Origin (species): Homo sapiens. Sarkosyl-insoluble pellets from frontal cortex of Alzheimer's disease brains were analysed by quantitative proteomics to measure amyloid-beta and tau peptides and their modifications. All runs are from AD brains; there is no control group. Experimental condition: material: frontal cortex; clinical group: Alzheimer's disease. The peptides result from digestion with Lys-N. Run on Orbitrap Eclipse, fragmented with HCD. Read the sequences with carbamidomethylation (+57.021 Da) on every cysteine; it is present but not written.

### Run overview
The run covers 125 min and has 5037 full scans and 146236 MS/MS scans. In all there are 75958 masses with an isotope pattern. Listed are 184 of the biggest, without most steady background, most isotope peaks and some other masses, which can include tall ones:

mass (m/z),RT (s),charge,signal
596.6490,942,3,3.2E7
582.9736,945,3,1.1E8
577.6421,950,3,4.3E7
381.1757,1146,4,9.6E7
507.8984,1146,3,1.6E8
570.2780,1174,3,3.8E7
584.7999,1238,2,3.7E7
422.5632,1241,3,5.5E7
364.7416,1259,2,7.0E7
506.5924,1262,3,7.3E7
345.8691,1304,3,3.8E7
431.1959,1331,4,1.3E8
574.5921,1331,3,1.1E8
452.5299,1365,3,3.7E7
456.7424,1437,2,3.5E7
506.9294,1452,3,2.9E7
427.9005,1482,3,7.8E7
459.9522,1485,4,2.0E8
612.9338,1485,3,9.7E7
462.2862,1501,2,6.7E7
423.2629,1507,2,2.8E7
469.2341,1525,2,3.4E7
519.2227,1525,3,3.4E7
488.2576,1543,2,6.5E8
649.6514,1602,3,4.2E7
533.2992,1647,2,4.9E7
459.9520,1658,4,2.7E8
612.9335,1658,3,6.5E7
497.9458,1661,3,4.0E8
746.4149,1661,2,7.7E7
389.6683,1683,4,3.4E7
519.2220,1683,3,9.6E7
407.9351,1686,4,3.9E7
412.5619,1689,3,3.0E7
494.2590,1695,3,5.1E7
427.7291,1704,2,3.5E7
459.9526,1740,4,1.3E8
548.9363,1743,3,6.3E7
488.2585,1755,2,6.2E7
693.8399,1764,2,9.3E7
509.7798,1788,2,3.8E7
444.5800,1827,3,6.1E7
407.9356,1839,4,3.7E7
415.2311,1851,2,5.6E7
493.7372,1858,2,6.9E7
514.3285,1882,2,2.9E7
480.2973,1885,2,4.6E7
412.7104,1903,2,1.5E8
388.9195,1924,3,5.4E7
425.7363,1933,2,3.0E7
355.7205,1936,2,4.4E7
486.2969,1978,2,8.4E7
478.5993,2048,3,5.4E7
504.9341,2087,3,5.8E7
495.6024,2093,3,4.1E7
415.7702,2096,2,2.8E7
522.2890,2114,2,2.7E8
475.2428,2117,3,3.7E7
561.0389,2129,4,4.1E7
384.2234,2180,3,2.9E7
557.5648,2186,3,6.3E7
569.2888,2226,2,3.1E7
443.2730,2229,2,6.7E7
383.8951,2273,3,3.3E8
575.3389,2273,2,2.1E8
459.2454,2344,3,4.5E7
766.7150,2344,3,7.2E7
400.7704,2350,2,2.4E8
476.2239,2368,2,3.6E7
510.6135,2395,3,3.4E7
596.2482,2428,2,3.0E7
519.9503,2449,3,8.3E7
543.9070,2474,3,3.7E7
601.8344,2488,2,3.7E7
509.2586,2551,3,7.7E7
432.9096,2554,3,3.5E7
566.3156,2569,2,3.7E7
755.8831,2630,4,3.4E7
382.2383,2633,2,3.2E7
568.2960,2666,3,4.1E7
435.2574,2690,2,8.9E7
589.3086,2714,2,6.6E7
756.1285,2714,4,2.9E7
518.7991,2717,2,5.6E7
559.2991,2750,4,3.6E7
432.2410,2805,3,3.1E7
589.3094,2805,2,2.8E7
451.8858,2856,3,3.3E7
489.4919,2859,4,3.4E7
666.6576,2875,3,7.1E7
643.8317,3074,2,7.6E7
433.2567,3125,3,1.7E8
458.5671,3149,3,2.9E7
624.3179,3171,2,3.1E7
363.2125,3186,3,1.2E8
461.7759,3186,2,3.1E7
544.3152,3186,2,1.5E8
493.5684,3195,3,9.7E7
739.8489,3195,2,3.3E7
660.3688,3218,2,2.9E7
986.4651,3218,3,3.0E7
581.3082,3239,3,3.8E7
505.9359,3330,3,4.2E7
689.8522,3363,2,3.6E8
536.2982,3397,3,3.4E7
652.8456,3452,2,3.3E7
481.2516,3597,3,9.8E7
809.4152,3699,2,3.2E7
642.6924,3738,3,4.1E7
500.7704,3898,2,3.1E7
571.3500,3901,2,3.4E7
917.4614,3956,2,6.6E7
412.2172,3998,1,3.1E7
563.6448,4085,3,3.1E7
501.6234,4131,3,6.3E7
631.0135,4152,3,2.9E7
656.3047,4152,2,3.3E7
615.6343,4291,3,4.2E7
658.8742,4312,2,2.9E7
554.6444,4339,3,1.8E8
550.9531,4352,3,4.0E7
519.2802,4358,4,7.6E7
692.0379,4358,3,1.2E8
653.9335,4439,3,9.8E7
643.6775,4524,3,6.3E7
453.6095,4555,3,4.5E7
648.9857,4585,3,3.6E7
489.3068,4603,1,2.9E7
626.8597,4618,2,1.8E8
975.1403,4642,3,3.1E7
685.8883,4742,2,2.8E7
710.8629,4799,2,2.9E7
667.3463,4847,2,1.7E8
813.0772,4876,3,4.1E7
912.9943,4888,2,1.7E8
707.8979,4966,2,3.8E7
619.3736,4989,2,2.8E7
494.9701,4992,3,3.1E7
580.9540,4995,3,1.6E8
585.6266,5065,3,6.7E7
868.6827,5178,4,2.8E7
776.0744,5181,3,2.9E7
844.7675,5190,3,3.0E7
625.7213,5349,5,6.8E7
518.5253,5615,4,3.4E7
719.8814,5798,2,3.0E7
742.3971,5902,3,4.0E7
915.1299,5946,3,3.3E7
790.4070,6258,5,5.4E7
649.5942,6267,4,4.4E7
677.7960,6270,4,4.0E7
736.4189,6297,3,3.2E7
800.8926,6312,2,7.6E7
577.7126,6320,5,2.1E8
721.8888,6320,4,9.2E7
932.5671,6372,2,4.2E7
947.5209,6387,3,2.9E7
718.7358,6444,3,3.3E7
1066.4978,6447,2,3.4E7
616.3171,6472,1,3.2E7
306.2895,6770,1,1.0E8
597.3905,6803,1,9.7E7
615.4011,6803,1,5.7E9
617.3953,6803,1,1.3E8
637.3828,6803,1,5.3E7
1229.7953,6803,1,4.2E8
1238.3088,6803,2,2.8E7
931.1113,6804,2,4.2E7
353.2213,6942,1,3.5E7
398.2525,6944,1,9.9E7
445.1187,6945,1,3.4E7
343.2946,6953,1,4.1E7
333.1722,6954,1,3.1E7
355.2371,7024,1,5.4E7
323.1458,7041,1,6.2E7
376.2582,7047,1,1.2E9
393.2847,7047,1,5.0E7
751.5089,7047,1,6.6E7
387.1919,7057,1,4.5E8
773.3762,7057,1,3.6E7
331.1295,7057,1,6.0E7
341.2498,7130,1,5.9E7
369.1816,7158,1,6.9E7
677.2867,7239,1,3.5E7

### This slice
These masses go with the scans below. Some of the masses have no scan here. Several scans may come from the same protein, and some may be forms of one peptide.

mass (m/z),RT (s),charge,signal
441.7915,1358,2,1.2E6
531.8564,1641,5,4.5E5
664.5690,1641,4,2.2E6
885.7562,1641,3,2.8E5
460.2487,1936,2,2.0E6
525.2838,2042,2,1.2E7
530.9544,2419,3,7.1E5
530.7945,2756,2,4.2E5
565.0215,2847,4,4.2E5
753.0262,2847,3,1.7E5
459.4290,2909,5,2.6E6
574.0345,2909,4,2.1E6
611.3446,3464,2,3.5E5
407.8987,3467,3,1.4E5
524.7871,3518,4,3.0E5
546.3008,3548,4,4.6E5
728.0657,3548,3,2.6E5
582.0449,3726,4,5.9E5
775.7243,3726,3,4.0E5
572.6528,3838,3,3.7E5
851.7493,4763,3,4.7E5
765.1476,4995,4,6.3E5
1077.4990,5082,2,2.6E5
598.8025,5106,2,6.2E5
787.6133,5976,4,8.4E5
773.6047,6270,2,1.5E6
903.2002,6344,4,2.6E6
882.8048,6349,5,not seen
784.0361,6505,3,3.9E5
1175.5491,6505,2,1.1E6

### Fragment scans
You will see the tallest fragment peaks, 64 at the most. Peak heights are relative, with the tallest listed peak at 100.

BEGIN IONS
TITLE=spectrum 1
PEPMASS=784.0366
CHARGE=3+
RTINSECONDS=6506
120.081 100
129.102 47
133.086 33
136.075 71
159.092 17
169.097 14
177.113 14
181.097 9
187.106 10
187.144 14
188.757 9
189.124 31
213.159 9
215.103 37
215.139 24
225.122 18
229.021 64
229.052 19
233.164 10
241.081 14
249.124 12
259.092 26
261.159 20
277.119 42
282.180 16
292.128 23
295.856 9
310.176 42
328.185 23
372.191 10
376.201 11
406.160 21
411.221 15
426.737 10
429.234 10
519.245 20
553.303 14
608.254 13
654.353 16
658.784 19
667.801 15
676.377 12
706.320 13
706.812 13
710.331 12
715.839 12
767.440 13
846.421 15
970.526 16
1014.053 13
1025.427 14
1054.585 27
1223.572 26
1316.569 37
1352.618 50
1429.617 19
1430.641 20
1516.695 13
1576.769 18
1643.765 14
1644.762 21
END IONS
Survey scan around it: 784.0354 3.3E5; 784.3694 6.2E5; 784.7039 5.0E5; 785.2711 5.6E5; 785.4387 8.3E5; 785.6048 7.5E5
Fragment annotation: y2 +LG = 189.124, b2 +[Acetyl]-AT = 215.103, b3 +I = 328.185, b4 +T = 429.234, b7 +CTR = 846.421, b10 +FTE = 1223.572, b11 +E = 1352.618, b13 +YQ = 1643.765, b3-H2O = 310.176, b4-H2O = 411.221, b11-H2O²⁺ = 667.801, a2 = 187.106, int. FEE = 406.160, int. LFEE = 519.245, imm(F) = 120.081, imm(Y) = 136.075, b13 13C = 1644.762
Proposed sequence: [Acetyl]-ATITCTRFTEEYQLFEELG
Certainty: good
Close rivals: n/a
Source protein: Calcium/calmodulin-dependent protein kinase type II subunit alpha (CAMK2A, Q9UQM7)

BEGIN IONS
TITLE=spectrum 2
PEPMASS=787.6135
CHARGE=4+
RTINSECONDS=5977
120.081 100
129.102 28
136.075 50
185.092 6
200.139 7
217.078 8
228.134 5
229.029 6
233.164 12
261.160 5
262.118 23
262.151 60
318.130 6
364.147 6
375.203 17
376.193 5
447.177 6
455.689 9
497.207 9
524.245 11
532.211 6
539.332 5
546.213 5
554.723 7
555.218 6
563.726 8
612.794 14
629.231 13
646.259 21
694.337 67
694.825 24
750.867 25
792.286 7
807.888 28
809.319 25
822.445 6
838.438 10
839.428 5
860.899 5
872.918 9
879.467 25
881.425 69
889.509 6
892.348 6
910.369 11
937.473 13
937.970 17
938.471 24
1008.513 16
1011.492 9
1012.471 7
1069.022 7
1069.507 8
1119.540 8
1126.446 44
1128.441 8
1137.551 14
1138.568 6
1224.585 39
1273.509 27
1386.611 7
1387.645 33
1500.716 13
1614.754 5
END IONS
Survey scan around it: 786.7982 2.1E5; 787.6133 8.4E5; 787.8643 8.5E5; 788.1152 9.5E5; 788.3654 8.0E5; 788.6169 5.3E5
Fragment annotation: y2 +SR = 262.151, y4 +FD = 524.245, y7 +KGI = 822.445, y8 +G = 879.467, y9 +E = 1008.513, y10 +E = 1137.551, y11 +S = 1224.585, y11²⁺ = 612.794, y12 +Y = 1387.645, y13 +L = 1500.716, y13²⁺ = 750.867, y14 +N = 1614.754, y14²⁺ = 807.888, y15²⁺ +F = 881.425, y16²⁺ +I = 937.970, y17²⁺ +F = 1011.492, y18²⁺ +D = 1069.022, y19²⁺ +T = 1119.540, b4 = 532.211, b5 +N = 646.259, b6 +Y = 809.319, b7 +T = 910.369, b7²⁺ = 455.689, b9 +TD = 1126.446, b9²⁺ = 563.726, b10 +F = 1273.509, b11 +I = 1386.611, y15-NH3²⁺ = 872.918, b5-NH3 = 629.231, b6-NH3 = 792.286, b7-H2O = 892.348, b7-NH3²⁺ = 447.177, b8-H2O²⁺ = 497.207, b9-H2O²⁺ = 554.723, b9-NH3²⁺ = 555.218, int. NL-CO = 200.139, int. NL = 228.134, int. FI-CO = 233.164, int. FI = 261.160, int. FN = 262.118, int. TTD = 318.130, int. TDF = 364.147, int. IFN = 375.203, imm(F) = 120.081, imm(Y) = 136.075, y16²⁺ 13C = 938.471
Proposed sequence: KCNENYTTDFIFNLYSEEGKGIFDSR
Certainty: firm
Close rivals: n/a
Source protein: ATP-dependent 6-phosphofructokinase, muscle type (PFKM, P08237)

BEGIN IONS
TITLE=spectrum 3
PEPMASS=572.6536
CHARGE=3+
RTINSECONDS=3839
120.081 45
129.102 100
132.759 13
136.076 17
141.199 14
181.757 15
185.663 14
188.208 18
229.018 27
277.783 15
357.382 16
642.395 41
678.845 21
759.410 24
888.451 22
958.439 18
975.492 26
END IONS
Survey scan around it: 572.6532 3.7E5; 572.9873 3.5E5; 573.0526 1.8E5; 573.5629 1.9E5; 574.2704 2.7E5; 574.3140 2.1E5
Fragment annotation: y7 = 759.410, y8 +E = 888.451, y9 +S = 975.492, b5 = 642.395
Proposed sequence: KLWTLVSEQTRVNAA
Certainty: good
Close rivals: n/a
Source protein: Large ribosomal subunit protein uL15 (RPL27A, P46776)

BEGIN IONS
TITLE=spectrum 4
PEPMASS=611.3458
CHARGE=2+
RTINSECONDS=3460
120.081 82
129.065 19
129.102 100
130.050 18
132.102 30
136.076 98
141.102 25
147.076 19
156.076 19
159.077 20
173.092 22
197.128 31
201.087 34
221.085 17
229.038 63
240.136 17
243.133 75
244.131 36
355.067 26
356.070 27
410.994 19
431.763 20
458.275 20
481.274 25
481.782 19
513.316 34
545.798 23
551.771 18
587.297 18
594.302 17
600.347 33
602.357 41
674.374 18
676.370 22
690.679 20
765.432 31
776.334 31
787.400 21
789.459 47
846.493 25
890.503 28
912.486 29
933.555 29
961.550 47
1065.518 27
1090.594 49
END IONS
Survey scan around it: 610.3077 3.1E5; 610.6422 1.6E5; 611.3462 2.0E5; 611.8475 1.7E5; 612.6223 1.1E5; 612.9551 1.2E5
Fragment annotation: y1 +I = 132.102, b4 = 513.316, b5 +Y = 676.370, b6 +I = 789.459, b7 +T = 890.503, b8 +A = 961.550, b8²⁺ = 481.274, b9 +E = 1090.594, b9²⁺ = 545.798, y2-H2O = 243.133, a8 = 933.555, imm(Y) = 136.076
Proposed sequence: KRLDYITAEI
Certainty: firm
Close rivals: n/a
Source protein: Prefoldin subunit 6 (PFDN6, O15212)

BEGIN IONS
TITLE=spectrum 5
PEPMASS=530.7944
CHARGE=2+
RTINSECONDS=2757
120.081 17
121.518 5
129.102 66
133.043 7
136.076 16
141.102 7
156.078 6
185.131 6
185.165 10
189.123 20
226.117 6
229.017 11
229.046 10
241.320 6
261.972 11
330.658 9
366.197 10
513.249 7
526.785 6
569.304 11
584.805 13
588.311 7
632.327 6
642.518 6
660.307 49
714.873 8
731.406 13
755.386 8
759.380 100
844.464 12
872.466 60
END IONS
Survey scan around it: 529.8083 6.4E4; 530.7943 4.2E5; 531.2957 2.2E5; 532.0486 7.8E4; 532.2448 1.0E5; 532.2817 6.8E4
Fragment annotation: y2 +VA = 189.123, b7 = 660.307, b7²⁺ = 330.658, b8 +V = 759.380, b9 +L = 872.466, a9 = 844.464, imm(C(cam)) = 133.043
Proposed sequence: KSVGGACVLVA
Certainty: good
Close rivals: n/a
Source protein: Large ribosomal subunit protein uL15 (RPL27A, P46776)

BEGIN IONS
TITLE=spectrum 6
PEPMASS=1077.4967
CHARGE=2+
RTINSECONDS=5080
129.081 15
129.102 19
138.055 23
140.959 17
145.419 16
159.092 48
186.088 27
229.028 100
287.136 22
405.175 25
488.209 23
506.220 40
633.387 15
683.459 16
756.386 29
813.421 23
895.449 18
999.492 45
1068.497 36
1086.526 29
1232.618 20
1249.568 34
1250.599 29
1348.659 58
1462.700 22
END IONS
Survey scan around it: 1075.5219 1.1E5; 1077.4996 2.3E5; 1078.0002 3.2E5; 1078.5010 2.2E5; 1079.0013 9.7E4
Fragment annotation: y5 = 405.175, y6 +T = 506.220, b7 = 756.386, b8 +G = 813.421, b9 +W = 999.492, b10 +S = 1086.526, b12 +YV = 1348.659, b14 +GG = 1462.700, y6-H2O = 488.209, p-H2O²⁺ = 1068.497, int. GQ = 186.088, int. TGQ = 287.136, imm(W) = 159.092
Proposed sequence: KGQIEEAGWSYVGGWTGQGGS
Certainty: good
Close rivals: n/a
Source protein: ATP-dependent 6-phosphofructokinase, muscle type (PFKM, P08237)

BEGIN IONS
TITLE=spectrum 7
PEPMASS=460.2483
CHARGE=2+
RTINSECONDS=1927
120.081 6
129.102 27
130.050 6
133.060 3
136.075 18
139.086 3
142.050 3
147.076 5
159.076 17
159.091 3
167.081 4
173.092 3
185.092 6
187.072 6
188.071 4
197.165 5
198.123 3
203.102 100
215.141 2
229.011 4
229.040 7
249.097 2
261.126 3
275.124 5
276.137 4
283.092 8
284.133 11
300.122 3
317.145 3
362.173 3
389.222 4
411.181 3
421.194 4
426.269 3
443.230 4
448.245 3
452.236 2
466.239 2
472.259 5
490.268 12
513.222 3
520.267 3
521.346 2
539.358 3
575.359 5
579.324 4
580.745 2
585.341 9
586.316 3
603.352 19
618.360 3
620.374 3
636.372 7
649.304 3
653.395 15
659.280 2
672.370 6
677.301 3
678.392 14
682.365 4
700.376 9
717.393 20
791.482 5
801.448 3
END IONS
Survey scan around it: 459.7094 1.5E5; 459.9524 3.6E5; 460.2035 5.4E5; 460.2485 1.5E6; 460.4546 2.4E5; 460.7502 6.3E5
Fragment annotation: y2 +PS = 203.102, y3 +N = 317.145, b2 +KM[Oxidation] = 276.137, b3 +L = 389.222, b4 +T = 490.268, b5 +I = 603.352, b6 +N = 717.393, y2-H2O = 185.092, y3-NH3 = 300.122, b4-CH4SO = 426.269, b4-H2O = 472.259, b5-H2O = 585.341, b6-CH4SO = 653.395, a5 = 575.359, int. LT = 215.141, int. M[Oxidation]L = 261.126, int. M[Oxidation]LT = 362.173
Proposed sequence: KM[Oxidation]LTINPS
Certainty: firm
Close rivals: n/a
Source protein: Calcium/calmodulin-dependent protein kinase type II subunit alpha (CAMK2A, Q9UQM7)

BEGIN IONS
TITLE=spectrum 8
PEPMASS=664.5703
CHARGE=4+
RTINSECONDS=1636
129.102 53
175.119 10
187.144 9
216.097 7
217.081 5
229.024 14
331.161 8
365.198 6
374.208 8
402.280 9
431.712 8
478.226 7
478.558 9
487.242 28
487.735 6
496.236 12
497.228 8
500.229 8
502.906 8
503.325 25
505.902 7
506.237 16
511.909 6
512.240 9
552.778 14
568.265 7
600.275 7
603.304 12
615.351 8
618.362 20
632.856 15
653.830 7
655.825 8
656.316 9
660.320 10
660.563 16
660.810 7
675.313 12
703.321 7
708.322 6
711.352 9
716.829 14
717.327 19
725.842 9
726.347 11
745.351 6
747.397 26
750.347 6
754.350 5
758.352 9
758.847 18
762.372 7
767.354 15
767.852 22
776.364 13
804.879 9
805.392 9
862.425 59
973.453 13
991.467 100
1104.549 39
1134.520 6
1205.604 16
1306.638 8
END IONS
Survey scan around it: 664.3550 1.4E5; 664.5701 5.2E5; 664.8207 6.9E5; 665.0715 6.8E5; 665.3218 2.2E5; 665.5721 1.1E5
Fragment annotation: y1 +R = 175.119, y3 +KV = 402.280, y4 +T = 503.325, y5 +D = 618.362, y6 +E = 747.397, y6²⁺ = 374.208, y7 +D = 862.425, y7²⁺ = 431.712, y8 +E = 991.467, y8²⁺ = 496.236, y9 +I = 1104.549, y9²⁺ = 552.778, y10 +T = 1205.604, y10²⁺ = 603.304, y11 +T = 1306.638, y11²⁺ = 653.830, y14²⁺ +STN = 804.879, b3 +KSD = 331.161, b5 +GV = 487.242, b6 +K = 615.351, b11 = 1134.520, b13²⁺ +TN = 675.313, b14²⁺ +T = 725.842, b15²⁺ +T = 776.364, y6-H2O²⁺ = 365.198, y8-H2O = 973.453, b14-H2O²⁺ = 716.829, b14-NH3²⁺ = 717.327, b15-H2O²⁺ = 767.354, b15-NH3²⁺ = 767.852, p-NH3⁴⁺ = 660.320, int. TN = 216.097, int. ES = 217.081, b14²⁺ 13C = 726.347
Proposed sequence: KSDGVKESSESTNTTIEDEDTKVR
Certainty: firm
Close rivals: n/a
Source protein: Calcium/calmodulin-dependent protein kinase type II subunit alpha (CAMK2A, Q9UQM7)

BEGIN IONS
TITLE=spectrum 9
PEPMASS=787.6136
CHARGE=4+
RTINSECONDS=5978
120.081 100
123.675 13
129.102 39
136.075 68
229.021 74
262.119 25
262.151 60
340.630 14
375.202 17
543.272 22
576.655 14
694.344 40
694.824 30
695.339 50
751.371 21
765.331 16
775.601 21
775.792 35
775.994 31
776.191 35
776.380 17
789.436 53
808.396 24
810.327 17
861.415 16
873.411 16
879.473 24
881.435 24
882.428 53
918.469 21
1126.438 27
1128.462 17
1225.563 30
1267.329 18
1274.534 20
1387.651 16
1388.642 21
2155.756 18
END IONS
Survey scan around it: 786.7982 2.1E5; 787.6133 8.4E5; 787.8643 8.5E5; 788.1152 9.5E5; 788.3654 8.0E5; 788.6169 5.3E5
The same precursor as scan 2 and at about the same time. Shared peaks include scan 2's b9, y2, y8, y12 and y15²⁺.
Fragment annotation: y2 +SR = 262.151, y6 = 694.344, y8 +GK = 879.473, y12 = 1387.651, y15²⁺ +FNL = 881.435, b9 = 1126.438, int. IFN = 375.202, imm(F) = 120.081, imm(Y) = 136.075
Proposed sequence: KCNENYTTDFIFNLYSEEGKGIFDSR
Certainty: tentative
Close rivals: n/a
Source protein: ATP-dependent 6-phosphofructokinase, muscle type (PFKM, P08237), if the peptide is right

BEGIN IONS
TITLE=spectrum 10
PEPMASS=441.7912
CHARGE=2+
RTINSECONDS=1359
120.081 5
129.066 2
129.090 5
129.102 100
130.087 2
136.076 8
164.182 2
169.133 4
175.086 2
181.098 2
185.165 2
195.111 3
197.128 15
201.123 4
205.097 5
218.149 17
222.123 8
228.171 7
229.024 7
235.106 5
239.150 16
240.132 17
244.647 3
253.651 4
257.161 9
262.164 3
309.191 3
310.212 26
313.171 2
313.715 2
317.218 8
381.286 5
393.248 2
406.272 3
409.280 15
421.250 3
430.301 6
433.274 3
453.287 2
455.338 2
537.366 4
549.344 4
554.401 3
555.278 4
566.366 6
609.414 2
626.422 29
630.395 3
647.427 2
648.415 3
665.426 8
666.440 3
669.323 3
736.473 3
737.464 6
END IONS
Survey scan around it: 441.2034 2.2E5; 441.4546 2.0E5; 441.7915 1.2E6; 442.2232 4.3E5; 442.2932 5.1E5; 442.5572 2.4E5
Fragment annotation: y2 +KA = 218.149, y3 +V = 317.218, y4 +I = 430.301, y6 +PV = 626.422, y6²⁺ = 313.715, b2 +KQ = 257.161, b4 +PV = 453.287, b5 +I = 566.366, b6 +V = 665.426, y2-NH3 = 201.123, y7-NH3 = 737.464, b2-H2O = 239.150, b2-NH3 = 240.132, b5-NH3 = 549.344, b6-H2O = 647.427, b6-NH3 = 648.415, p-NH3²⁺ = 433.274, int. PVI = 310.212, int. PVIV = 409.280
Proposed sequence: KQPVIVKA
Certainty: firm
Close rivals: n/a
Source protein: Large ribosomal subunit protein uL15 (RPL27A, P46776)

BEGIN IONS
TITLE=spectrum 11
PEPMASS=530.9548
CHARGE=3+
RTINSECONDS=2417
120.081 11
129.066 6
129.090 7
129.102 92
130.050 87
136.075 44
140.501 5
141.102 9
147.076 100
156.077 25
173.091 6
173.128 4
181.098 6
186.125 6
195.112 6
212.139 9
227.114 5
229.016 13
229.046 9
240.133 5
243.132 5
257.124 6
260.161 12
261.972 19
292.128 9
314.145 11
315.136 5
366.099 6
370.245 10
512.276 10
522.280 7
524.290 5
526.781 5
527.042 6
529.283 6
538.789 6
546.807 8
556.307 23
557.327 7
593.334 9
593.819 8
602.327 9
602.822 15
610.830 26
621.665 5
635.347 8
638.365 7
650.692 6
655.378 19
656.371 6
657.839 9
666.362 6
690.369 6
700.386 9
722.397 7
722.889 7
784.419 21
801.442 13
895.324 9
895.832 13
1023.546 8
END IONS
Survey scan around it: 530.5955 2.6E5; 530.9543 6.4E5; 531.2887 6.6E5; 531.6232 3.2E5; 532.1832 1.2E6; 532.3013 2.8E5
Fragment annotation: y1 +Q = 147.076, y2 +L = 260.161, b3 +KLQ = 370.245, b5 +GE = 556.307, b6 +V = 655.378, b7 +E = 784.419, b10²⁺ +KYQ = 602.327, b12²⁺ +QL = 722.889, y1-H2O = 129.066, y1-NH3 = 130.050, y2-NH3 = 243.132, b9-H2O²⁺ = 529.283, b11-NH3²⁺ = 657.839, int. QQ = 257.124, int. YQ = 292.128, imm(Y) = 136.075
Proposed sequence: KLQGEVEKYQQLQ
Certainty: firm
Close rivals: n/a
Source protein: Prefoldin subunit 6 (PFDN6, O15212)

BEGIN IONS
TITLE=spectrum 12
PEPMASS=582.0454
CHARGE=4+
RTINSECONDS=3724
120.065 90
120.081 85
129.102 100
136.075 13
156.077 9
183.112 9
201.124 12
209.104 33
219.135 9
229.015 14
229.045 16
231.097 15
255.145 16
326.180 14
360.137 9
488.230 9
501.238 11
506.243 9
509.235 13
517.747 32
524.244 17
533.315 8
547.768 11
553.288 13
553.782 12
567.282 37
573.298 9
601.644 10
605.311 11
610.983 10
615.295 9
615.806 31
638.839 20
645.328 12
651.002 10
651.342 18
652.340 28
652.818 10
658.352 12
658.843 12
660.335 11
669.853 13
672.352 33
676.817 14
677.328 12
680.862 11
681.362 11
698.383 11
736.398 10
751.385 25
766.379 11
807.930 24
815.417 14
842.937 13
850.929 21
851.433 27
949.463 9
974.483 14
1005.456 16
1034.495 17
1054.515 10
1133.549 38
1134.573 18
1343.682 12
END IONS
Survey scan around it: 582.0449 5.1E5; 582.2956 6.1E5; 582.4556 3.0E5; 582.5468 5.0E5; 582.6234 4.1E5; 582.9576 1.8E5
Fragment annotation: y1 +T = 120.065, y2 +V = 219.135, b9 = 1034.495, b9²⁺ = 517.747, b10 +V = 1133.549, b10²⁺ = 567.282, b11²⁺ +P = 615.806, b12 +L = 1343.682, b12²⁺ = 672.352, b13²⁺ +K = 736.398, b15²⁺ +TE = 851.433, b16³⁺ +E = 610.983, y2-H2O = 201.124, y18-H2O²⁺ = 1054.515, b2-NH3 = 183.112, b7-NH3 = 815.417, b9-NH3²⁺ = 509.235, b15-NH3²⁺ = 842.937, int. TE = 231.097, int. TEE = 360.137, imm(F) = 120.081
Proposed sequence: KAAFERESDVPLKTEEFEVT
Certainty: good
Close rivals: n/a
Source protein: Myeloid-derived growth factor (MYDGF, Q969H8)

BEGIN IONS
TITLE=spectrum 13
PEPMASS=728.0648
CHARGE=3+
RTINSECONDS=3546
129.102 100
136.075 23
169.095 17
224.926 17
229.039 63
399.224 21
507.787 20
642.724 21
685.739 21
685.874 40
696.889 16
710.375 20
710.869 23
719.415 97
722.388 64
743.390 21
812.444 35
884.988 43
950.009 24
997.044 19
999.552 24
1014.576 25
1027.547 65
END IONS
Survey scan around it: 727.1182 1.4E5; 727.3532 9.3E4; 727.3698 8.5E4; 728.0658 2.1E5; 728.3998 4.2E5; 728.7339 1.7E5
Fragment annotation: y9 = 1014.576, y9²⁺ = 507.787, y12²⁺ +IEN = 685.874, y13²⁺ +D = 743.390, y16²⁺ +GLI = 884.988, y19²⁺ +GVE = 1027.547, b8 = 812.444, y1-H2O = 129.102, b2-NH3 = 169.095, p-NH3³⁺ = 722.388, int. VEGL = 399.224
Proposed sequence: KGVEGLIDIENPNRVAQTTK
Certainty: good
Close rivals: n/a
Source protein: 28 kDa heat- and acid-stable phosphoprotein (PDAP1, Q13442)

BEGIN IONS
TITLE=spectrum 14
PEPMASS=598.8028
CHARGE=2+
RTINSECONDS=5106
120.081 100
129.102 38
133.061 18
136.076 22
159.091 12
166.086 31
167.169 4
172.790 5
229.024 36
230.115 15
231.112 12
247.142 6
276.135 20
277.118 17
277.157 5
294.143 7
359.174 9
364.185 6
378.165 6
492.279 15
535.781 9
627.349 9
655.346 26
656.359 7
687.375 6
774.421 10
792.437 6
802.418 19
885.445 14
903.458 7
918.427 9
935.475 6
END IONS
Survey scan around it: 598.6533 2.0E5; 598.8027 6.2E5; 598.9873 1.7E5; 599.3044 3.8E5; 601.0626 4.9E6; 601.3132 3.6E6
Fragment annotation: y1 +F = 166.086, y2 +Q = 294.143, b4 = 492.279, b5 +Y = 655.346, b6 +F = 802.418, b7 +T = 903.458, y2-H2O = 276.135, y2-NH3 = 277.118, y3-NH3 = 378.165, b7-H2O = 885.445, a5 = 627.349, a6 = 774.421, int. TQ = 230.115, int. SYL = 364.185, imm(F) = 120.081, imm(Y) = 136.076
Proposed sequence: KSYLYFTQF
Certainty: firm
Close rivals: n/a
Source protein: Myeloid-derived growth factor (MYDGF, Q969H8)

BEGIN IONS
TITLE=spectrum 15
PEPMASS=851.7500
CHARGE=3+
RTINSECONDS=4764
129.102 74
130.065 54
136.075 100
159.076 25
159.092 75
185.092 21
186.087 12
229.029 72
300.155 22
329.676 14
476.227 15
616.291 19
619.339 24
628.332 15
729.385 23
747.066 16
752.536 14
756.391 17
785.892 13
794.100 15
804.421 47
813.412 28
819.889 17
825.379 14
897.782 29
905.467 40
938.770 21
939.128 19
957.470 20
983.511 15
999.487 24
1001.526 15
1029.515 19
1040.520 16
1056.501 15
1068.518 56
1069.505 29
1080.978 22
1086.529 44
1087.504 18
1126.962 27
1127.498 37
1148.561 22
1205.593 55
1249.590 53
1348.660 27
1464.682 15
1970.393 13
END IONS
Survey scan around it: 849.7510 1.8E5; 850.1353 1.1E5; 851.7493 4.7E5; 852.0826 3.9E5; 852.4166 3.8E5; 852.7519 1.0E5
Compared with scan 6, the neutral mass is about 399.25 Da heavier. Recurring here: scan 6's b7, b8, b9, b10 and b12. Moved by the same mass: that scan's y5 to 804.421 (y9 here), y6 to 905.467 (y10 here).
Fragment annotation: y7 = 619.339, y9 +GQ = 804.421, y10 +T = 905.467, y12 +GW = 1148.561, y13 +G = 1205.593, b7 = 756.391, b8 +G = 813.412, b9 +W = 999.487, b10 +S = 1086.529, b11 +Y = 1249.590, b12 +V = 1348.660, y2-H2O = 159.076, y8-H2O = 729.385, b10-H2O = 1068.518, b10-NH3 = 1069.505, b11-H2O²⁺ = 616.291, int. GQ = 186.087, imm(Y) = 136.075, imm(W) = 159.092
Proposed sequence: KGQIEEAGWSYVGGWTGQGGSKLGT
Certainty: good
Close rivals: n/a
Source protein: ATP-dependent 6-phosphofructokinase, muscle type (PFKM, P08237)

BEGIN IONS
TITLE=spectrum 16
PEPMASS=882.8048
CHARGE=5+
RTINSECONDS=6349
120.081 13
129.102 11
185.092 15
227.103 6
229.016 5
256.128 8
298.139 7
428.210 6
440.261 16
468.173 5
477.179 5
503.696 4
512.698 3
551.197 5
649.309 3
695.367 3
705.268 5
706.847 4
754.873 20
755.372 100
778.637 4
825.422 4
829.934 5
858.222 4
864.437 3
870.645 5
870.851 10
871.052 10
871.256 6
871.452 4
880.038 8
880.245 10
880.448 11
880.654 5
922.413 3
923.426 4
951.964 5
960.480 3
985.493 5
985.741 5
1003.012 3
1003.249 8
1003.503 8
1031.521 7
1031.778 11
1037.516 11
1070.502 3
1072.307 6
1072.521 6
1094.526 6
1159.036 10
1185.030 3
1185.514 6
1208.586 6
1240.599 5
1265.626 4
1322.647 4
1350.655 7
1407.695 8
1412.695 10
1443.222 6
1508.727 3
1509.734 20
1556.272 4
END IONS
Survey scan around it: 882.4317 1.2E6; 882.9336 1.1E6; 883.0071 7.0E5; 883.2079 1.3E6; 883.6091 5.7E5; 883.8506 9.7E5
Fragment annotation: y5 = 649.309, y14²⁺ = 951.964, y17²⁺ +GLD = 1094.526, y18²⁺ +E = 1159.036, y19²⁺ +V = 1208.586, y22²⁺ +GNL = 1350.655, y26³⁺ = 1037.516, b4 = 551.197, b6 +PG = 705.268, b8²⁺ +M[Oxidation]T = 477.179, b9²⁺ +A = 512.698, b8-H2O²⁺ = 468.173, b9-H2O²⁺ = 503.696, imm(F) = 120.081
Proposed sequence: KM[Oxidation]CDPGM[Oxidation]TAFEPEALGNLVEGLDFHRFYFENLWSRNS
Certainty: good
Close rivals: n/a
Source protein: Calcium/calmodulin-dependent protein kinase type II subunit alpha (CAMK2A, Q9UQM7)

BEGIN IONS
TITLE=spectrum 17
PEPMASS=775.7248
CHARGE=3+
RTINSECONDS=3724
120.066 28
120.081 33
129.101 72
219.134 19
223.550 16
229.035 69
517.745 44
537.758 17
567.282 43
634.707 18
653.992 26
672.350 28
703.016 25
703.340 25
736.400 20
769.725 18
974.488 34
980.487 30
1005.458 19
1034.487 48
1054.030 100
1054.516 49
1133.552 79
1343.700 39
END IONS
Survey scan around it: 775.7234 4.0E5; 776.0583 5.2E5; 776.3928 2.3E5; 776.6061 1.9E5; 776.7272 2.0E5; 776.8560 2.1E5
Same neutral mass as scan 12, in a different charge state and at about the same time. Shared peaks include that scan's b9²⁺, b10, b10²⁺, b12, b12²⁺, b13²⁺, y1 and y2.
Fragment annotation: y1 +T = 120.066, y2 +V = 219.134, b9 = 1034.487, b9²⁺ = 517.745, b10 +V = 1133.552, b10²⁺ = 567.282, b12 +PL = 1343.700, b12²⁺ = 672.350, b13²⁺ +K = 736.400, b18²⁺ = 1054.030, y18-H2O²⁺ = 1054.516, b17-H2O²⁺ = 980.487, p-H2O³⁺ = 769.725, imm(F) = 120.081
Proposed sequence: KAAFERESDVPLKTEEFEVT
Certainty: good
Close rivals: n/a
Source protein: Myeloid-derived growth factor (MYDGF, Q969H8)

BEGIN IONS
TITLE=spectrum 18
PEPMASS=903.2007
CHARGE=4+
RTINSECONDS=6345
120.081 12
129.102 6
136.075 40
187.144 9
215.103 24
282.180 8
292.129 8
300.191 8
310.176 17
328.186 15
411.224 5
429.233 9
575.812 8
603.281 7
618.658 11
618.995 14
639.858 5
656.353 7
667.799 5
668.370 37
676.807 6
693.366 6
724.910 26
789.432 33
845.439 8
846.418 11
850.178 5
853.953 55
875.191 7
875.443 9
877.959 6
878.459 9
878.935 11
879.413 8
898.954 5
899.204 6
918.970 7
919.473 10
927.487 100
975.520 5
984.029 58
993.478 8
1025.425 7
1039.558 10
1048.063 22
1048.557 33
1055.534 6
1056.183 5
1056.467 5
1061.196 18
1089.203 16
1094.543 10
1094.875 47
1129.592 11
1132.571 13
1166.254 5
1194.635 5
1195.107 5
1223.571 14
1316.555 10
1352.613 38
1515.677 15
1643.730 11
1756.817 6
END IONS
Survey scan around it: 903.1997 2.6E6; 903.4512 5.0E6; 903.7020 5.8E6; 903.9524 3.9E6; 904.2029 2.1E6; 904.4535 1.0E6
Compared with scan 1, the neutral mass is about 1259.69 Da heavier. The peaks in common include scan 1's b2, b3, b4, b7, b10, b11 and b13.
Fragment annotation: y10²⁺ = 575.812, y11²⁺ +K = 639.858, y12²⁺ +G = 668.370, y13²⁺ +L = 724.910, y14²⁺ +E = 789.432, y15²⁺ +E = 853.953, y16²⁺ +F = 927.487, y16³⁺ = 618.658, y17²⁺ +L = 984.029, y17³⁺ = 656.353, y18²⁺ +Q = 1048.063, y19²⁺ +Y = 1129.592, y26³⁺ = 1061.196, y27³⁺ +T = 1094.875, y28³⁺ +I = 1132.571, y29³⁺ +T = 1166.254, b2 +[Acetyl]-AT = 215.103, b3 +I = 328.186, b4 +T = 429.233, b7 +CTR = 846.418, b8 +F = 993.478, b10 +TE = 1223.571, b11 +E = 1352.613, b11²⁺ = 676.807, b12 +Y = 1515.677, b13 +Q = 1643.730, b14 +L = 1756.817, y15-NH3²⁺ = 845.439, y16-NH3²⁺ = 918.970, y17-NH3²⁺ = 975.520, b3-H2O = 310.176, b4-H2O = 411.224, b10-H2O²⁺ = 603.281, b11-H2O²⁺ = 667.799, a3 = 300.191, p-NH3⁴⁺ = 898.954, int. YQ = 292.129, imm(F) = 120.081, imm(Y) = 136.075, y16³⁺ 13C = 618.995, p-NH3⁴⁺ 13C = 899.204, y16-NH3²⁺ 13C = 919.473, y18²⁺ 13C = 1048.557
Proposed sequence: [Acetyl]-ATITCTRFTEEYQLFEELGKGAFSVVRRCV
Certainty: firm
Close rivals: n/a
Source protein: Calcium/calmodulin-dependent protein kinase type II subunit alpha (CAMK2A, Q9UQM7)

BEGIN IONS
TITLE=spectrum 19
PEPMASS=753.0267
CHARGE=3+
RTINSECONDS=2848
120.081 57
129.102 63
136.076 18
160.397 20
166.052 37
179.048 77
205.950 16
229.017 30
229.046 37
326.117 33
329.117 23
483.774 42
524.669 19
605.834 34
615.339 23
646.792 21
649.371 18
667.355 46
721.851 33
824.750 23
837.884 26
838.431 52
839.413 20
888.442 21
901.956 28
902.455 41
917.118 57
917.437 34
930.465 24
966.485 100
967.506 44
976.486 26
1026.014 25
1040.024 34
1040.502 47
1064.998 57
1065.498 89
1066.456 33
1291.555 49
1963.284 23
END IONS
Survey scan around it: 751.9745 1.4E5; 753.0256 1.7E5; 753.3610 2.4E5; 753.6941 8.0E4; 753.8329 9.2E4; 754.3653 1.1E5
Fragment annotation: y1 +C = 179.048, y2 +F = 326.117, y11 = 1291.555, y19²⁺ = 1064.998, b9²⁺ = 483.774, b17²⁺ = 901.956, b18²⁺ +E = 966.485, b19²⁺ +F = 1040.024, imm(F) = 120.081, b17²⁺ 13C = 902.455, y19²⁺ 13C = 1065.498
Proposed sequence: KPGDRVAIEPGAPRENDEFC
Certainty: good
Close rivals: n/a
Source protein: Sorbitol dehydrogenase (SORD, Q00796)

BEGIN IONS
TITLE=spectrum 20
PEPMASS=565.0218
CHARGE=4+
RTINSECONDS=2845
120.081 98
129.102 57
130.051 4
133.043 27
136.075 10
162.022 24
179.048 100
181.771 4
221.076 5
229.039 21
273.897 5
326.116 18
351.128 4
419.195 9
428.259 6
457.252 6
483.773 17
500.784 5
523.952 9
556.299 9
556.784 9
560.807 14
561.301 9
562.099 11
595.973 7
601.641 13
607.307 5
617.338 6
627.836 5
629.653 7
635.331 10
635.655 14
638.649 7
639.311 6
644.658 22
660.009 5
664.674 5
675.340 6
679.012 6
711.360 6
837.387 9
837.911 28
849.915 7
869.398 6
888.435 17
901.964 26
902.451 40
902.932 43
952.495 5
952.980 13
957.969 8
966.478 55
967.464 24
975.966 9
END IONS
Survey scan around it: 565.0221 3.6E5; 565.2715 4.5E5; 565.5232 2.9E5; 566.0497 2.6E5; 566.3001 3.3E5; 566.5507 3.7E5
The same neutral mass as scan 19, in a different charge state and at about the same time. The peaks in common include scan 19's b9²⁺, b17²⁺, b18²⁺, y1 and y2.
Fragment annotation: y1 +C = 179.048, y2 +F = 326.116, b9²⁺ = 483.773, b11²⁺ +PG = 560.807, b17²⁺ = 901.964, b17³⁺ = 601.641, b18²⁺ +E = 966.478, b18³⁺ = 644.658, b18-NH3²⁺ = 957.969, imm(F) = 120.081, imm(C(cam)) = 133.043
Proposed sequence: KPGDRVAIEPGAPRENDEFC
Certainty: good
Close rivals: n/a
Source protein: Sorbitol dehydrogenase (SORD, Q00796)

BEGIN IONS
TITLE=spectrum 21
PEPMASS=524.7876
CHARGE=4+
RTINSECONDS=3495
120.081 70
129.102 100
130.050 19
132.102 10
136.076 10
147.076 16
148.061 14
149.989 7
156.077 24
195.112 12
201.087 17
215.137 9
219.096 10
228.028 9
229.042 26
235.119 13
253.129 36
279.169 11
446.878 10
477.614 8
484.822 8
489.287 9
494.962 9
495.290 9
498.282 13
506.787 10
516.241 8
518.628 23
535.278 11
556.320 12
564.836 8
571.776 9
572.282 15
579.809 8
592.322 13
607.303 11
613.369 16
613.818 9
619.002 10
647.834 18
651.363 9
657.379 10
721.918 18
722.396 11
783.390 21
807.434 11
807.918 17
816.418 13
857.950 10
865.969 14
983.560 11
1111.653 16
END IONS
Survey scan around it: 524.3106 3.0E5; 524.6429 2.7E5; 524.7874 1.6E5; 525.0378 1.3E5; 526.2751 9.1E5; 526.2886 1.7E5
Fragment annotation: y1 +H = 156.077, y2 +P = 253.129, b4 = 556.320, b14²⁺ = 816.418, b15²⁺ +V = 865.969, y2-H2O = 235.119, b10-H2O²⁺ = 651.363, b14-H2O²⁺ = 807.434, b14-NH3²⁺ = 807.918, imm(F) = 120.081
Proposed sequence: KWQIVHFHRSGAPSVLPH
Certainty: good
Close rivals: n/a
Source protein: Calcium/calmodulin-dependent protein kinase type II subunit alpha (CAMK2A, Q9UQM7)

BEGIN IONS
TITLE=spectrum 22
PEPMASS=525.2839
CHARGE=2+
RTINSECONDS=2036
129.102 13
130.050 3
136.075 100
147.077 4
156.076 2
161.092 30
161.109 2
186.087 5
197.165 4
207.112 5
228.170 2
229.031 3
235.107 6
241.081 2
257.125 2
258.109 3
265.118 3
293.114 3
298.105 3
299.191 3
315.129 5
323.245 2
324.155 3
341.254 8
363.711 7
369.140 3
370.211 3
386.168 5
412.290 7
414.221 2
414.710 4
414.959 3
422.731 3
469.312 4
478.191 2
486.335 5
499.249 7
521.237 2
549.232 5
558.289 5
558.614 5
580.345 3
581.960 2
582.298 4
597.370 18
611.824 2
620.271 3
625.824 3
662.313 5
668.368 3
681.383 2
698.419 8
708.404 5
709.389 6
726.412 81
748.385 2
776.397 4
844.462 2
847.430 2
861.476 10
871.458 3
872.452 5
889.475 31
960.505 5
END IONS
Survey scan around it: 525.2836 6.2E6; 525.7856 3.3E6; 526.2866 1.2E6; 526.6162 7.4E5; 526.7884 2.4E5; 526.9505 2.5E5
Fragment annotation: y2 +AA = 161.092, y3 +Y = 324.155, b2 +KV = 228.170, b3 +L = 341.254, b4 +A = 412.290, b5 +G = 469.312, b6 +Q = 597.370, b6²⁺ = 299.191, b7 +E = 726.412, b7²⁺ = 363.711, b8 +Y = 889.475, b9 +A = 960.505, y6-H2O = 620.271, b3-H2O = 323.245, b6-NH3 = 580.345, b7-H2O = 708.404, b7-NH3 = 709.389, b8-H2O = 871.458, b8-NH3 = 872.452, a7 = 698.419, a8 = 861.476, int. GQ = 186.087, int. YA-CO = 207.112, int. YA = 235.107, int. AGQ = 257.125, int. QE = 258.109, int. EY-CO = 265.118, int. EY = 293.114, int. GQE = 315.129, int. AGQE = 386.168, int. GQEY = 478.191, imm(Y) = 136.075
Proposed sequence: KVLAGQEYAA
Certainty: firm
Close rivals: n/a
Source protein: Calcium/calmodulin-dependent protein kinase type II subunit alpha (CAMK2A, Q9UQM7)

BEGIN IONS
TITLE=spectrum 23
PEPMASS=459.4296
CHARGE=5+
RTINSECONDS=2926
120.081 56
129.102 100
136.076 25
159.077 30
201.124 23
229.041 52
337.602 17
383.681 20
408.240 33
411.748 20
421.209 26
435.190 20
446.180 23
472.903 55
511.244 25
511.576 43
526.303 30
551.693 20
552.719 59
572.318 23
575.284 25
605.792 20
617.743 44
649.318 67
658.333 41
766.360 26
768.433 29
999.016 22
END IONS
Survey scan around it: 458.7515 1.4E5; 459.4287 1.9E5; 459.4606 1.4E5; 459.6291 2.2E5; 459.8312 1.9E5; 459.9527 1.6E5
Fragment annotation: y4 = 526.303, y6 +LE = 768.433, y11²⁺ = 658.333, y12³⁺ +T = 472.903, y13²⁺ +D = 766.360, y13³⁺ = 511.244, b3 +KYE = 421.209, b5 +ID = 649.318, imm(Y) = 136.076, y13³⁺ 13C = 511.576
Proposed sequence: KYEIDLDTSDHAHLEHITR
Certainty: good
Close rivals: n/a
Source protein: ATP-dependent 6-phosphofructokinase, muscle type (PFKM, P08237)

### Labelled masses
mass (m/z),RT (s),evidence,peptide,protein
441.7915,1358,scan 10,KQPVIVKA,RPL27A
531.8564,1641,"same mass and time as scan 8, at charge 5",KSDGVKESSESTNTTIEDEDTKVR,CAMK2A
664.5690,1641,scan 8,KSDGVKESSESTNTTIEDEDTKVR,CAMK2A
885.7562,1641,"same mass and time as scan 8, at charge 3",KSDGVKESSESTNTTIEDEDTKVR,CAMK2A
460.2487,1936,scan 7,KM[Oxidation]LTINPS,CAMK2A
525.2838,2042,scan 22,KVLAGQEYAA,CAMK2A
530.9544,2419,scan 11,KLQGEVEKYQQLQ,PFDN6
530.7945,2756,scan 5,KSVGGACVLVA,RPL27A
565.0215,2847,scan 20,KPGDRVAIEPGAPRENDEFC,SORD
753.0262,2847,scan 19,KPGDRVAIEPGAPRENDEFC,SORD
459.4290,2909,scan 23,KYEIDLDTSDHAHLEHITR,PFKM
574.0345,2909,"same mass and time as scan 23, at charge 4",KYEIDLDTSDHAHLEHITR,PFKM
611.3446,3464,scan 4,KRLDYITAEI,PFDN6
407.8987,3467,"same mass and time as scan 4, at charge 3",KRLDYITAEI,PFDN6
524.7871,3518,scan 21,KWQIVHFHRSGAPSVLPH,CAMK2A
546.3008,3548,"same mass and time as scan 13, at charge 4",KGVEGLIDIENPNRVAQTTK,PDAP1
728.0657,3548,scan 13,KGVEGLIDIENPNRVAQTTK,PDAP1
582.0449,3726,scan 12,KAAFERESDVPLKTEEFEVT,MYDGF
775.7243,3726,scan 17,KAAFERESDVPLKTEEFEVT,MYDGF
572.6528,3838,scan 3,KLWTLVSEQTRVNAA,RPL27A
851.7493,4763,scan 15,KGQIEEAGWSYVGGWTGQGGSKLGT,PFKM
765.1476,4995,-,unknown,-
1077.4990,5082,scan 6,KGQIEEAGWSYVGGWTGQGGS,PFKM
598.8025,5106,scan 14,KSYLYFTQF,MYDGF
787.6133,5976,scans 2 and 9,KCNENYTTDFIFNLYSEEGKGIFDSR,PFKM
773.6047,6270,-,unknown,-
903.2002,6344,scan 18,[Acetyl]-ATITCTRFTEEYQLFEELGKGAFSVVRRCV,CAMK2A
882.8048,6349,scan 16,KM[Oxidation]CDPGM[Oxidation]TAFEPEALGNLVEGLDFHRFYFENLWSRNS,CAMK2A
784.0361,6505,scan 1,[Acetyl]-ATITCTRFTEEYQLFEELG,CAMK2A
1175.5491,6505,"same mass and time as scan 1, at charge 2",[Acetyl]-ATITCTRFTEEYQLFEELG,CAMK2A

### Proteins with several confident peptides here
- Scans 1, 7, 8, 16, 18, 21 and 22: 7 peptides of Calcium/calmodulin-dependent protein kinase type II subunit alpha (CAMK2A, Q9UQM7). These scans cover residues 2-41, 250-257, 323-346, 371-407 and 461-478 of its 478 residues.
- Scans 2, 6, 15 and 23: 4 peptides of ATP-dependent 6-phosphofructokinase, muscle type (PFKM, P08237). These scans cover residues 445-469, 630-655 and 754-772 of its 780 residues. Scan 9 may belong here too.
- Scans 3, 5 and 10: 3 peptides of Large ribosomal subunit protein uL15 (RPL27A, P46776). These scans cover residues 77-91, 119-126 and 138-148 of its 148 residues.
- Scans 4 and 11: 2 peptides of Prefoldin subunit 6 (PFDN6, O15212). These scans cover residues 8-20 and 78-87 of its 129 residues.
- Scans 12, 14 and 17: 2 peptides of Myeloid-derived growth factor (MYDGF, Q969H8). These scans cover residues 100-108 and 125-144 of its 173 residues.